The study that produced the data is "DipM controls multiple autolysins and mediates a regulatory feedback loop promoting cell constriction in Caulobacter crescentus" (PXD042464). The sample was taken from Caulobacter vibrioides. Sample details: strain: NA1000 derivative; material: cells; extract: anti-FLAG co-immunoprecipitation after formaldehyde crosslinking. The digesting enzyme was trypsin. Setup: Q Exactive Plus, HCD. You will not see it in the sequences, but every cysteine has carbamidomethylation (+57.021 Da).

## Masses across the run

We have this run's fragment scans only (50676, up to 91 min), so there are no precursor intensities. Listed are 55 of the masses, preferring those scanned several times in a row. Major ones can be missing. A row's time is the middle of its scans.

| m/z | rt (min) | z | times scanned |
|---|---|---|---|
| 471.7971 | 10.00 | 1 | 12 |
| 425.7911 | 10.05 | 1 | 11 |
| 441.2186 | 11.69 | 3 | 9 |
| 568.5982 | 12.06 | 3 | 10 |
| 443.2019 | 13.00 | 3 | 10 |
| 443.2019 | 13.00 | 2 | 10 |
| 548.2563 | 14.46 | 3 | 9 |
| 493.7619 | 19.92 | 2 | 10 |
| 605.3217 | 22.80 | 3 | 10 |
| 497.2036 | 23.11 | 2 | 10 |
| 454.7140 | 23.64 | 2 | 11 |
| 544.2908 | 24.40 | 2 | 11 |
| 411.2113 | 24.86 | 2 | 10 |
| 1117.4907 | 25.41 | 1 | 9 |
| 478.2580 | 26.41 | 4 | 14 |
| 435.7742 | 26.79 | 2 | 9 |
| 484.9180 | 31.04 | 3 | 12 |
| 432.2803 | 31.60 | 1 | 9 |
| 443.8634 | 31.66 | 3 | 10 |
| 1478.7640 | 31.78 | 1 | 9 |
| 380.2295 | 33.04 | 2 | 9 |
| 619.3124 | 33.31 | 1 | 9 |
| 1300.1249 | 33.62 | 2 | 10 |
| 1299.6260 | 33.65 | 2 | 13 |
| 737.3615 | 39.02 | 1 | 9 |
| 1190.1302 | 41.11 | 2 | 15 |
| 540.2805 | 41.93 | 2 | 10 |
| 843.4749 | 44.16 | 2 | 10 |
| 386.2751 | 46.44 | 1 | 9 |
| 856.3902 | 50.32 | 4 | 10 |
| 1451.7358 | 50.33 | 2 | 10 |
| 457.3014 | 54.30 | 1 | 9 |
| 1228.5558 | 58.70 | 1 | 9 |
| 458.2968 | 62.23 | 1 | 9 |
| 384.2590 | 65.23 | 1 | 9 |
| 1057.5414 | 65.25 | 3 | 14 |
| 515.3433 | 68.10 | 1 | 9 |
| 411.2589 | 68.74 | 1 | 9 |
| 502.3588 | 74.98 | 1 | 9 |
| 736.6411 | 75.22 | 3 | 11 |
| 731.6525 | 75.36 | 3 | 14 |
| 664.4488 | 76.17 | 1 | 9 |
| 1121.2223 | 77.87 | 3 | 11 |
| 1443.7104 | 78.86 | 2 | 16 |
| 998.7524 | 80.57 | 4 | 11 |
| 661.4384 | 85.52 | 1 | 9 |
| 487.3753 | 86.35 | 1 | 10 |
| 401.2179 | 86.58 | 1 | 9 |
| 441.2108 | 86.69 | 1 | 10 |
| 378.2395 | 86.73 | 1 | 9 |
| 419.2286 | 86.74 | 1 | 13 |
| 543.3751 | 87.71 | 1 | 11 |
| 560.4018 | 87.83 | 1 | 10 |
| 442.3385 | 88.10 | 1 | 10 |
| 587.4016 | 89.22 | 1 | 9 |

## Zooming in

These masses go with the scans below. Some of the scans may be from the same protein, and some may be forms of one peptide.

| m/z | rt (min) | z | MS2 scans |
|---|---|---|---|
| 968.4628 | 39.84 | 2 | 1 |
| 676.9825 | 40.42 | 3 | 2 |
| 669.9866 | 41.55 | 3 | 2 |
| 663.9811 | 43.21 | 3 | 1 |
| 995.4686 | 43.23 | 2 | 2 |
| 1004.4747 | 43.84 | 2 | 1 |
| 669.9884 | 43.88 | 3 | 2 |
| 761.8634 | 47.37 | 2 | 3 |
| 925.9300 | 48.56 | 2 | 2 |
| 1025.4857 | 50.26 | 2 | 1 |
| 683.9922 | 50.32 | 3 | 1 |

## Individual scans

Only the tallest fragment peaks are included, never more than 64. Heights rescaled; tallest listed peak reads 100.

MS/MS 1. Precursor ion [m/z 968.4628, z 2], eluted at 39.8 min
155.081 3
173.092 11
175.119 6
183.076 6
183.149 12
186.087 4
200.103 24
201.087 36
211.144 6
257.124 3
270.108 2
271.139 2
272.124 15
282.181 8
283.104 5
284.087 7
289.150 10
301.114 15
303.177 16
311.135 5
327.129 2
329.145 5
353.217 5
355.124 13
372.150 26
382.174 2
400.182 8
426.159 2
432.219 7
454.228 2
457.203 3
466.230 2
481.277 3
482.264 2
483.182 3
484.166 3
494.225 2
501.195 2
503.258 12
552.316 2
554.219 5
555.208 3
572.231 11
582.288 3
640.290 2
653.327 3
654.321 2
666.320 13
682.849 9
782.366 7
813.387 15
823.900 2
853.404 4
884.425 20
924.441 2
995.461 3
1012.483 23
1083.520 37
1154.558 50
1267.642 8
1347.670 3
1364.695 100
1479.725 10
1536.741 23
Matched peaks: 175.119: y1+ +R; 303.177: y3+ +GA; 432.219: y4+ +E; 503.258: y5+ +A; 666.320: y6+ +Y; 813.387: y7+ +F; 884.425: y8+ +A; 1012.483: y9+ +Q; 1083.520: y10+ +A; 1154.558: y11+ +A; 1267.642: y12+ +I; 1364.695: y13+ +P; 682.849: y13++; 1479.725: y14+ +D; 1536.741: y15+ +G; 201.087: b2+ +AE; 272.124: b3+ +A; 400.182: b4+ +Q; 457.203: b5+ +G; 572.231: b6+ +D; 782.366: b8+ +PI; 853.404: b9+ +A; 924.441: b10+ +A; 995.461: y9-NH3+; 1347.670: y13-NH3+; 823.900: y16-H2O++; 183.076: b2-H2O+; 382.174: b4-H2O+; 554.219: b6-H2O+; 555.208: b6-NH3+; 173.092: a2+; 183.149: internal-PI-CO; 186.087: internal-QG; 200.103: internal-AQ; 211.144: internal-PI; 257.124: internal-AQG; 270.108: internal-GDP; 271.139: internal-AAQ; 282.181: internal-PIA; 301.114: internal-QGD; 311.135: internal-EAQ-H2O; 329.145: internal-EAQ; 353.217: internal-PIAA; 372.150: internal-AQGD; 481.277: internal-PIAAQ; 552.316: internal-PIAAQA
Possible identities: {"AEAQGDPIAAQAFYAEGAR": "high"}
Source protein: Soluble lytic murein transglycosylase SdpA (sdpA, A0A0H3C7P1)

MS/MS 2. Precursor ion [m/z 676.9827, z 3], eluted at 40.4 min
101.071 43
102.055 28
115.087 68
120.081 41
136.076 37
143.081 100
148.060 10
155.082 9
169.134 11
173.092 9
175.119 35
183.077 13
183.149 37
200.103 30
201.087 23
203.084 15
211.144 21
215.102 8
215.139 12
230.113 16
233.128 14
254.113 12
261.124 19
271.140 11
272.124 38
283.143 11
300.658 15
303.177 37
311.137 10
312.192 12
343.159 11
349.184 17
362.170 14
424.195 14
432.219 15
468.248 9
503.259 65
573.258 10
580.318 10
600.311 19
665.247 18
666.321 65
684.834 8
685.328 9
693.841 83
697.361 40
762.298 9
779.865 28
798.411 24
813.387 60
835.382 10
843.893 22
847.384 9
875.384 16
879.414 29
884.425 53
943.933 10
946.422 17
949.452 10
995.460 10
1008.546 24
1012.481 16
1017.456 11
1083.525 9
Relative to scan 1, this peptide measures about 93.02 Da heavier. Recurring here: that scan's y3+, y4+, y5+, y6+, y7+, y8+, y9+ and y10+. Shifted by that mass: that scan's b6+ to 665.247 (b7+ here), b8+ to 875.384 (b9+ here), b9+ to 946.422 (b10+ here), b10+ to 1017.456 (b11+ here).
Matched peaks: 175.119: y1+ +R; 303.177: y3+ +GA; 432.219: y4+ +E; 503.259: y5+ +A; 666.321: y6+ +Y; 813.387: y7+ +F; 884.425: y8+ +A; 1012.481: y9+ +Q; 1083.525: y10+ +A; 779.865: y15++; 843.893: y16++ +Q; 879.414: y17++ +A; 943.933: y18++ +E; 143.081: b2+ +AA; 272.124: b3+ +E; 343.159: b4+ +A; 665.247: b7+ +QGD[Cation:Na]; 762.298: b8+ +P; 875.384: b9+ +I; 946.422: b10+ +A; 1017.456: b11+ +A; 995.460: y9-NH3+; 835.382: y16-NH3++; 254.113: b3-H2O+; 115.087: a2+; 847.384: a9+; 173.092: internal-AE-CO; 183.077: internal-AE-H2O; 183.149: internal-PI-CO; 200.103: internal-AQ; 201.087: internal-AE; 211.144: internal-PI; 271.140: internal-AAQ; 283.143: internal-FY-CO; 311.137: internal-FY; 101.071: immonium Q; 102.055: immonium E; 120.081: immonium F; 136.076: immonium Y
Possible identities: {"AAEAQGDPIAAQAFYAEGAR with a sodium ion in place of a proton (+21.982 Da) (unlocalised)": "fairly high"}
Source protein: Soluble lytic murein transglycosylase SdpA (sdpA, A0A0H3C7P1)

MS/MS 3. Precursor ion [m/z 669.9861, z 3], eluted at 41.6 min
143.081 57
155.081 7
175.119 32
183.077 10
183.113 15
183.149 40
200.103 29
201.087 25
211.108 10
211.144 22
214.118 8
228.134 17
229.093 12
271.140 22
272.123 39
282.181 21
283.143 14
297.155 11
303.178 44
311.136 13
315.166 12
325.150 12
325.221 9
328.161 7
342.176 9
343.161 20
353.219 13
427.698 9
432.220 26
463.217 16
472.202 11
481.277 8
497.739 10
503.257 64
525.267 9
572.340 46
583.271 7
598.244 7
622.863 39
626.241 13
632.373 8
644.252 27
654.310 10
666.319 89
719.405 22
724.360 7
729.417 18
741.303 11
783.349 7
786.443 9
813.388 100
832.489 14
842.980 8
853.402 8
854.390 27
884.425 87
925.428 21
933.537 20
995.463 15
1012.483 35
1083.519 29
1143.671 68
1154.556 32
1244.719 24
Relative to scan 2, the neutral mass is about 20.99 Da lighter. Recurring here: scan 2's y3+, y4+, y5+, y6+, y7+, y8+, y9+ and y10+. Moved by the same mass: that scan's b7+ to 644.252, b8+ to 741.303, b9+ to 854.390, b10+ to 925.428.
Matched peaks: 175.119: y1+ +R; 303.178: y3+ +GA; 432.220: y4+ +E; 503.257: y5+ +A; 666.319: y6+ +Y; 813.388: y7+ +F; 884.425: y8+ +A; 1012.483: y9+ +Q; 1083.519: y10+ +A; 1154.556: y11+ +A; 143.081: b2+ +AA; 272.123: b3+ +E; 343.161: b4+ +A; 472.202: b5+ +Q[Deamidated]; 644.252: b7+ +GD; 741.303: b8+ +P; 854.390: b9+ +I; 925.428: b10+ +A; 995.463: y9-NH3+; 497.739: y9-H2O++; 325.150: b4-H2O+; 626.241: b7-H2O+; 315.166: a4+; 183.077: internal-AE-H2O; 183.149: internal-PI-CO; 200.103: internal-AQ; 201.087: internal-AE; 211.144: internal-PI; 271.140: internal-AAQ; 282.181: internal-PIA; 283.143: internal-FY-CO; 311.136: internal-FY; 342.176: internal-AAQA; 353.219: internal-PIAA; 481.277: internal-PIAAQ
Possible identities: {"AAEAQ[Deamidated]GDPIAAQAFYAEGAR": "high"}
Source protein: Soluble lytic murein transglycosylase SdpA (sdpA, A0A0H3C7P1)

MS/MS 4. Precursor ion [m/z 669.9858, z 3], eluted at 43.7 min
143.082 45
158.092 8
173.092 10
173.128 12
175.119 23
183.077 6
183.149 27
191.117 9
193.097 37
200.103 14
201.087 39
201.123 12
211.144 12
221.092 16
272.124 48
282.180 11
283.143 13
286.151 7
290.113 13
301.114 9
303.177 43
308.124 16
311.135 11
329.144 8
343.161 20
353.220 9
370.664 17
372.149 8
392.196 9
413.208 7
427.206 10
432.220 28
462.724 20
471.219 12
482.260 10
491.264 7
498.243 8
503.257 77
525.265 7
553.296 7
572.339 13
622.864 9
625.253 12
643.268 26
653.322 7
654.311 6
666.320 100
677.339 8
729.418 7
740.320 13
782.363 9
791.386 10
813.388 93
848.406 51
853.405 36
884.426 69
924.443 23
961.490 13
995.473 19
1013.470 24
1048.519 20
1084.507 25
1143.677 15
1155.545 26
Same precursor as scan 3, but 2 min later. A modification may sit on another residue here, which would move the fragments between the two sites. The peaks in common include that scan's b4+, y1+, y3+, y4+, y5+, y6+, y7+ and y8+.
Matched peaks: 175.119: y1+ +R; 303.177: y3+ +GA; 432.220: y4+ +E; 503.257: y5+ +A; 666.320: y6+ +Y; 813.388: y7+ +F; 884.426: y8+ +A; 1013.470: y9+ +Q[Deamidated]; 1084.507: y10+ +A; 1155.545: y11+ +A; 143.082: b2+ +AA; 272.124: b3+ +E; 343.161: b4+ +A; 471.219: b5+ +Q; 643.268: b7+ +GD; 740.320: b8+ +P; 853.405: b9+ +I; 924.443: b10+ +A; 995.473: b11+ +A; 158.092: y1-NH3+; 286.151: y3-NH3+; 625.253: b7-H2O+; 173.092: internal-AE-CO; 183.077: internal-AE-H2O; 183.149: internal-PI-CO; 200.103: internal-AQ; 201.087: internal-AE; 211.144: internal-PI; 282.180: internal-PIA; 301.114: internal-QGD; 311.135: internal-EAQ-H2O; 329.144: internal-EAQ; 353.220: internal-PIAA; 372.149: internal-AQGD; 482.260: internal-PIAAQ[Deamidated]; 553.296: internal-PIAAQ[Deamidated]A
Possible identities: {"AAEAQGDPIAAQ[Deamidated]AFYAEGAR": "high"}
Source protein: Soluble lytic murein transglycosylase SdpA (sdpA, A0A0H3C7P1)

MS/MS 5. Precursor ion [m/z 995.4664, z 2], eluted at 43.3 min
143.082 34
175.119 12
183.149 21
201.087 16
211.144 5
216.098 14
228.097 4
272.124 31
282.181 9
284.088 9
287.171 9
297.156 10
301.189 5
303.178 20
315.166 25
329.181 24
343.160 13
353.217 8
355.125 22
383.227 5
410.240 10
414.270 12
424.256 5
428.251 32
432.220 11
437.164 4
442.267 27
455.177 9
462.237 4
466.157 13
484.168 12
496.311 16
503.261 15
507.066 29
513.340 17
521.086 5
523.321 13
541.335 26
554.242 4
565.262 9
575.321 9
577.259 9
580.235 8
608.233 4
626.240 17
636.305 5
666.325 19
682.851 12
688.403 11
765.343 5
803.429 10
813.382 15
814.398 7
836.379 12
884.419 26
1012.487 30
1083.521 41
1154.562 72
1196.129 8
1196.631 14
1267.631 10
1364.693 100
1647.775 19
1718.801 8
Compared with scan 4, this peptide measures about 18.02 Da lighter. Shared peaks include that scan's b4+, y1+, y3+, y4+, y5+, y6+, y7+ and y8+.
Matched peaks: 175.119: y1+ +R; 303.178: y3+ +GA; 432.220: y4+ +E; 503.261: y5+ +A; 666.325: y6+ +Y; 813.382: y7+ +F; 884.419: y8+ +A; 1012.487: y9+ +Q; 1083.521: y10+ +A; 1154.562: y11+ +A; 1267.631: y12+ +I; 1364.693: y13+ +P; 682.851: y13++; 1647.775: y16+ +Q[Ammonia-loss]GD; 1718.801: y17+ +A; 143.082: b2+ +AA; 272.124: b3+ +E; 343.160: b4+ +A; 626.240: b7+ +Q[Ammonia-loss]GD; 836.379: b9+ +PI; 437.164: b5-NH3+; 608.233: b7-H2O+; 315.166: a4+; 183.149: internal-PI-CO; 201.087: internal-AE; 211.144: internal-PI; 282.181: internal-PIA; 284.088: internal-Q[Ammonia-loss]GD; 353.217: internal-PIAA; 355.125: internal-AQ[Ammonia-loss]GD
Possible identities: {"AAEAQ[Ammonia-loss]GDPIAAQAFYAEGAR": "medium"}
Source protein: Soluble lytic murein transglycosylase SdpA (sdpA, A0A0H3C7P1), if the peptide is right

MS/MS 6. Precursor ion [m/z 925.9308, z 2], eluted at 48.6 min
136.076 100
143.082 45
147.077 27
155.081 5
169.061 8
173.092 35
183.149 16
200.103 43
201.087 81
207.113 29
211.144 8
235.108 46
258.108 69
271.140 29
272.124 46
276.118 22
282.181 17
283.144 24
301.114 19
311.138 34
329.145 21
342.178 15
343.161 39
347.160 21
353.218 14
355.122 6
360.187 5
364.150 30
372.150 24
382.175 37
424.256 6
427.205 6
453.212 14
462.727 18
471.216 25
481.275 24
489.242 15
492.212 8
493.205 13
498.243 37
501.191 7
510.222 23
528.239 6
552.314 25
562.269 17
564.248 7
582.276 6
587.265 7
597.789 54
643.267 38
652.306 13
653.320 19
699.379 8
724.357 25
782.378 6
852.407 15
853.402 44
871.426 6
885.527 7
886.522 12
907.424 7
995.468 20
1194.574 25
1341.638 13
Relative to scan 4, this peptide measures about 157.09 Da lighter. Shared peaks include that scan's b2+, b3+, b4+, b5+, b7+, b9+ and b11+.
Matched peaks: 147.077: y2+ +GA; 276.118: y3+ +E; 347.160: y4+ +A; 510.222: y5+ +Y; 143.082: b2+ +AA; 272.124: b3+ +E; 343.161: b4+ +A; 471.216: b5+ +Q; 528.239: b6+ +G; 643.267: b7+ +D; 853.402: b9+ +PI; 995.468: b11+ +AA; 1194.574: b13+ +QA; 1341.638: b14+ +F; 258.108: y3-H2O+; 329.145: y4-H2O+; 492.212: y5-H2O+; 453.212: b5-H2O+; 907.424: b10-NH3+; 173.092: internal-AE-CO; 183.149: internal-PI-CO; 200.103: internal-AQ; 201.087: internal-AE; 207.113: internal-YA-CO; 211.144: internal-PI; 235.108: internal-YA; 271.140: internal-AAQ; 282.181: internal-PIA; 283.144: internal-FY-CO; 301.114: internal-QGD; 311.138: internal-FY; 342.178: internal-AAQA; 353.218: internal-PIAA; 364.150: internal-YAE; 372.150: internal-AQGD; 382.175: internal-AFY; 481.275: internal-PIAAQ; 552.314: internal-PIAAQA; 136.076: immonium Y
Possible identities: {"AAEAQGDPIAAQAFYAEGA": "high"}
Source protein: Soluble lytic murein transglycosylase SdpA (sdpA, A0A0H3C7P1)

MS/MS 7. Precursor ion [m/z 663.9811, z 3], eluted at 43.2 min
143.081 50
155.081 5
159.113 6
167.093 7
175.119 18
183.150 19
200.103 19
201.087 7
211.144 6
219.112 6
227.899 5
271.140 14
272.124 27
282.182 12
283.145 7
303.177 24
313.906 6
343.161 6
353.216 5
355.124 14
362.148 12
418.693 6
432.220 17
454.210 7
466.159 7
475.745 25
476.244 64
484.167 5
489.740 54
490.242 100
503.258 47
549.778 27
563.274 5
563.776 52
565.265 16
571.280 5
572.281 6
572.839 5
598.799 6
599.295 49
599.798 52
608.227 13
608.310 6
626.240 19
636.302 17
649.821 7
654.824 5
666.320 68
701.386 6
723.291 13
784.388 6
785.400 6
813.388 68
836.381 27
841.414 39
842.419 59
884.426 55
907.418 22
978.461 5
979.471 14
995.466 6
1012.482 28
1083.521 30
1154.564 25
Compared with scan 4, the neutral mass is about 18.01 Da lighter. The peaks in common include scan 4's b4+, y1+, y3+, y4+, y5+, y6+, y7+ and y8+.
Matched peaks: 175.119: y1+ +R; 303.177: y3+ +GA; 432.220: y4+ +E; 503.258: y5+ +A; 666.320: y6+ +Y; 813.388: y7+ +F; 884.426: y8+ +A; 1012.482: y9+ +Q; 1083.521: y10+ +A; 1154.564: y11+ +A; 143.081: b2+ +AA; 272.124: b3+ +E; 343.161: b4+ +A; 626.240: b7+ +Q[Ammonia-loss]GD; 723.291: b8+ +P; 836.381: b9+ +I; 907.418: b10+ +A; 978.461: b11+ +A; 995.466: y9-NH3+; 608.227: b7-H2O+; 183.150: internal-PI-CO; 200.103: internal-AQ; 201.087: internal-AE; 211.144: internal-PI; 219.112: internal-AF; 271.140: internal-AAQ; 282.182: internal-PIA; 353.216: internal-PIAA; 355.124: internal-AQ[Ammonia-loss]GD
Possible identities: {"AAEAQ[Ammonia-loss]GDPIAAQAFYAEGAR": "medium"}
Source protein: Soluble lytic murein transglycosylase SdpA (sdpA, A0A0H3C7P1), if the peptide is right

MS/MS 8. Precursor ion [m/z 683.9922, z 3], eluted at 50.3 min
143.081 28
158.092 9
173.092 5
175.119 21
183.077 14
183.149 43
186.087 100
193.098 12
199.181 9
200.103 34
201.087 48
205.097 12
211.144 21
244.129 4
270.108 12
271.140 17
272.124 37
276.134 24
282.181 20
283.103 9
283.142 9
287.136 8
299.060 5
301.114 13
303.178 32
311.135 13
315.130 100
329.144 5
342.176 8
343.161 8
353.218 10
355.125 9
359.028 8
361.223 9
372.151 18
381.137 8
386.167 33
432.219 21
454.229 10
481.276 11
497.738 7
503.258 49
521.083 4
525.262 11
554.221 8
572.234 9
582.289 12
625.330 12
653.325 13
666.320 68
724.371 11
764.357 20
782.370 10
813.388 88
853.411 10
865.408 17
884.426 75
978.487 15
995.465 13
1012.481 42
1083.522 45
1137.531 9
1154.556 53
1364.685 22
Against scan 2, the neutral mass is about 21.03 Da heavier. The peaks in common include that scan's y3+, y4+, y5+, y6+, y7+, y8+, y9+ and y10+.
Matched peaks: 175.119: y1+ +R; 303.178: y3+ +GA; 432.219: y4+ +E; 503.258: y5+ +A; 666.320: y6+ +Y; 813.388: y7+ +F; 884.426: y8+ +A; 1012.481: y9+ +Q; 1083.522: y10+ +A; 1154.556: y11+ +A; 1364.685: y13+ +PI; 186.087: b2+ +[Carbamyl]-AA; 315.130: b3+ +E; 386.167: b4+ +A; 995.465: y9-NH3+; 497.738: y9-H2O++; 1137.531: y11-NH3+; 554.221: b6-NH3+; 158.092: a2+; 287.136: a3+; 143.081: internal-AA; 173.092: internal-AE-CO; 183.077: internal-AE-H2O; 183.149: internal-PI-CO; 200.103: internal-AQ; 201.087: internal-AE; 211.144: internal-PI; 270.108: internal-GDP; 271.140: internal-AAQ; 272.124: internal-AEA; 282.181: internal-PIA; 301.114: internal-QGD; 311.135: internal-EAQ-H2O; 329.144: internal-EAQ; 342.176: internal-AAQA; 353.218: internal-PIAA; 372.151: internal-AQGD; 481.276: internal-PIAAQ
Possible identities: {"[Carbamyl]-AAEAQGDPIAAQAFYAEGAR": "medium"}
Source protein: Soluble lytic murein transglycosylase SdpA (sdpA, A0A0H3C7P1), if the peptide is right

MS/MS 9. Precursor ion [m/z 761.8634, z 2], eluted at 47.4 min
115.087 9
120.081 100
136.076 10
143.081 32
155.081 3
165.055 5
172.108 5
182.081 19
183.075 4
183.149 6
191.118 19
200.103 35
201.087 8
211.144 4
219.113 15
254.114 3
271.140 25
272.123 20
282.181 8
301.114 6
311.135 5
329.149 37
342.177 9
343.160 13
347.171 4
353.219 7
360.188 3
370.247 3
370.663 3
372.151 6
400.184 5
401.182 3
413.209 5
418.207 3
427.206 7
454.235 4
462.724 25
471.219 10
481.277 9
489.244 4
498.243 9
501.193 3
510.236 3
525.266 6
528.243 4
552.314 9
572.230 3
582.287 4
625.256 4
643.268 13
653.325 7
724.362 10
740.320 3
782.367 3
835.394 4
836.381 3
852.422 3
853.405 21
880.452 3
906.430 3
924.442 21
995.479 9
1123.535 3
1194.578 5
Compared with scan 6, this peptide measures about 328.13 Da lighter. Shared peaks include that scan's b3+, b4+, b5+, b6+, b7+, b9+, b11+ and b13+. Shifted by that mass: that scan's y5+ to 182.081 (y1+ here).
Matched peaks: 182.081: y1+ +Y; 329.149: y2+ +F; 400.184: y3+ +A; 880.452: y8+; 143.081: b2+ +AA; 272.123: b3+ +E; 343.160: b4+ +A; 471.219: b5+ +Q; 528.243: b6+ +G; 643.268: b7+ +D; 740.320: b8+ +P; 853.405: b9+ +I; 924.442: b10+ +A; 995.479: b11+ +A; 1123.535: b12+ +Q; 1194.578: b13+ +A; 254.114: b3-H2O+; 510.236: b6-H2O+; 625.256: b7-H2O+; 835.394: b9-H2O+; 836.381: b9-NH3+; 906.430: b10-H2O+; 115.087: a2+; 172.108: internal-AQ-CO; 183.075: internal-AE-H2O; 183.149: internal-PI-CO; 191.118: internal-AF-CO; 200.103: internal-AQ; 201.087: internal-AE; 211.144: internal-PI; 219.113: internal-AF; 271.140: internal-AAQ; 282.181: internal-PIA; 301.114: internal-QGD; 342.177: internal-AAQA; 347.171: internal-QAF; 353.219: internal-PIAA; 372.151: internal-AQGD; 418.207: internal-AQAF; 481.277: internal-PIAAQ; 552.314: internal-PIAAQA; 120.081: immonium F; 136.076: immonium Y
Possible identities: {"AAEAQGDPIAAQAFY": "high"}
Source protein: Soluble lytic murein transglycosylase SdpA (sdpA, A0A0H3C7P1)

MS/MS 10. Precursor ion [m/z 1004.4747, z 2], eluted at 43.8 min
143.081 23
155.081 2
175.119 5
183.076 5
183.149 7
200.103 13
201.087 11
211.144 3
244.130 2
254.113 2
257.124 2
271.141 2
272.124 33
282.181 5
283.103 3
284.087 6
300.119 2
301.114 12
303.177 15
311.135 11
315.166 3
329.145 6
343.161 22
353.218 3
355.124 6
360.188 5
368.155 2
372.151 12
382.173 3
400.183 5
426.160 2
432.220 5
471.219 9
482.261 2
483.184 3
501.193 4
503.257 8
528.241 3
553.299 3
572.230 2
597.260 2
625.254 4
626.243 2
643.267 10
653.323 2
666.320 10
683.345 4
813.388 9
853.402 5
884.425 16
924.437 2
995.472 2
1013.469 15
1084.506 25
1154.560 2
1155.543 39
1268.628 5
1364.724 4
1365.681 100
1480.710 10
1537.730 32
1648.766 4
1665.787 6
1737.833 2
Same neutral mass as scan 4, at another charge and at about the same time. Shared peaks include that scan's y4+, y5+, y6+, y7+, y8+, y9+, y10+ and y11+.
Matched peaks: 175.119: y1+ +R; 303.177: y3+ +GA; 432.220: y4+ +E; 503.257: y5+ +A; 666.320: y6+ +Y; 813.388: y7+ +F; 884.425: y8+ +A; 1013.469: y9+ +Q[Deamidated]; 1084.506: y10+ +A; 1155.543: y11+ +A; 1268.628: y12+ +I; 1365.681: y13+ +P; 683.345: y13++; 1480.710: y14+ +D; 1537.730: y15+ +G; 1665.787: y16+ +Q; 143.081: b2+ +AA; 272.124: b3+ +E; 343.161: b4+ +A; 471.219: b5+ +Q; 528.241: b6+ +G; 643.267: b7+ +D; 853.402: b9+ +PI; 924.437: b10+ +A; 995.472: b11+ +A; 1648.766: y16-NH3+; 254.113: b3-H2O+; 625.254: b7-H2O+; 626.243: b7-NH3+; 244.130: a3+; 315.166: a4+; 183.076: internal-AE-H2O; 183.149: internal-PI-CO; 200.103: internal-AQ; 201.087: internal-AE; 211.144: internal-PI; 257.124: internal-AQG; 282.181: internal-PIA; 301.114: internal-QGD; 311.135: internal-EAQ-H2O; 329.145: internal-EAQ; 353.218: internal-PIAA; 372.151: internal-AQGD; 382.173: internal-AFY; 400.183: internal-AEAQ; 482.261: internal-PIAAQ[Deamidated]; 553.299: internal-PIAAQ[Deamidated]A
Possible identities: {"AAEAQGDPIAAQ[Deamidated]AFYAEGAR": "high"}
Source protein: Soluble lytic murein transglycosylase SdpA (sdpA, A0A0H3C7P1)

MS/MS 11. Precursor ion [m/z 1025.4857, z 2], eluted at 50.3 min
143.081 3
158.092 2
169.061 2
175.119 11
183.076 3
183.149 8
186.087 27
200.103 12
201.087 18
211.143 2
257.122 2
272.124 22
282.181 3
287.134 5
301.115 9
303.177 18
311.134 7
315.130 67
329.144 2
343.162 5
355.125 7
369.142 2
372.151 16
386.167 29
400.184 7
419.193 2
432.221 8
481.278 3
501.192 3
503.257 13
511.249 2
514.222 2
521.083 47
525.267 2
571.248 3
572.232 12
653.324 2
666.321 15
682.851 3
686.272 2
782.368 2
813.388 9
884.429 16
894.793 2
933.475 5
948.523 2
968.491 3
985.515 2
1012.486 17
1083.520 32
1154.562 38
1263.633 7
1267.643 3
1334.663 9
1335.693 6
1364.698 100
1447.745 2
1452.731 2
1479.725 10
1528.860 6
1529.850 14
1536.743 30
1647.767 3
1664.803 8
Against scan 2, this peptide measures about 21.03 Da heavier. The peaks in common include scan 2's y3+, y4+, y5+, y6+, y7+, y8+, y9+ and y10+. Moved by the same mass: scan 2's b7+ to 686.272.
Matched peaks: 175.119: y1+ +R; 303.177: y3+ +GA; 432.221: y4+ +E; 503.257: y5+ +A; 666.321: y6+ +Y; 813.388: y7+ +F; 884.429: y8+ +A; 1012.486: y9+ +Q; 1083.520: y10+ +A; 1154.562: y11+ +A; 1267.643: y12+ +I; 1364.698: y13+ +P; 682.851: y13++; 1479.725: y14+ +D; 1536.743: y15+ +G; 1664.803: y16+ +Q; 186.087: b2+ +[Carbamyl]-AA; 315.130: b3+ +E; 386.167: b4+ +A; 514.222: b5+ +Q; 571.248: b6+ +G; 686.272: b7+ +D; 1647.767: y16-NH3+; 158.092: a2+; 287.134: a3+; 143.081: internal-AA; 183.076: internal-AE-H2O; 183.149: internal-PI-CO; 200.103: internal-AQ; 201.087: internal-AE; 211.143: internal-PI; 257.122: internal-AQG; 272.124: internal-AEA; 282.181: internal-PIA; 301.115: internal-QGD; 311.134: internal-EAQ-H2O; 329.144: internal-EAQ; 372.151: internal-AQGD; 400.184: internal-AEAQ; 481.278: internal-PIAAQ
Possible identities: {"[Carbamyl]-AAEAQGDPIAAQAFYAEGAR": "fairly high"}
Source protein: Soluble lytic murein transglycosylase SdpA (sdpA, A0A0H3C7P1)

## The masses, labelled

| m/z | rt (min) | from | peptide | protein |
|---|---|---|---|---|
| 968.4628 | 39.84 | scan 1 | AEAQGDPIAAQAFYAEGAR | sdpA |
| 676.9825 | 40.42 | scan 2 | AAEAQGDPIAAQAFYAEGAR, carrying a sodium ion in place of a proton (+21.982 Da) at an undetermined site | sdpA |
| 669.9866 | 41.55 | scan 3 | AAEAQ[Deamidated]GDPIAAQAFYAEGAR | sdpA |
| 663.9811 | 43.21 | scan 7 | AAEAQ[Ammonia-loss]GDPIAAQAFYAEGAR (uncertain) | sdpA, if the peptide is right |
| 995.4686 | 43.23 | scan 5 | AAEAQ[Ammonia-loss]GDPIAAQAFYAEGAR (uncertain) | sdpA, if the peptide is right |
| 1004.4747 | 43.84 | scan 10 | AAEAQGDPIAAQ[Deamidated]AFYAEGAR | sdpA |
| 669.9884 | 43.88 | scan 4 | AAEAQGDPIAAQ[Deamidated]AFYAEGAR | sdpA |
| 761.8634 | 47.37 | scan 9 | AAEAQGDPIAAQAFY | sdpA |
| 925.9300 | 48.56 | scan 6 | AAEAQGDPIAAQAFYAEGA | sdpA |
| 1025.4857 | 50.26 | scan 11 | [Carbamyl]-AAEAQGDPIAAQAFYAEGAR | sdpA |
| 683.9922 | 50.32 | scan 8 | [Carbamyl]-AAEAQGDPIAAQAFYAEGAR (uncertain) | sdpA, if the peptide is right |

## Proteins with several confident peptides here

- Scans 1, 2, 3, 4, 6, 9, 10 and 11: 4 peptides of Soluble lytic murein transglycosylase SdpA (sdpA, A0A0H3C7P1). These scans cover residues 386-405 of its 699 residues. Scans 5, 7 and 8 may belong here too.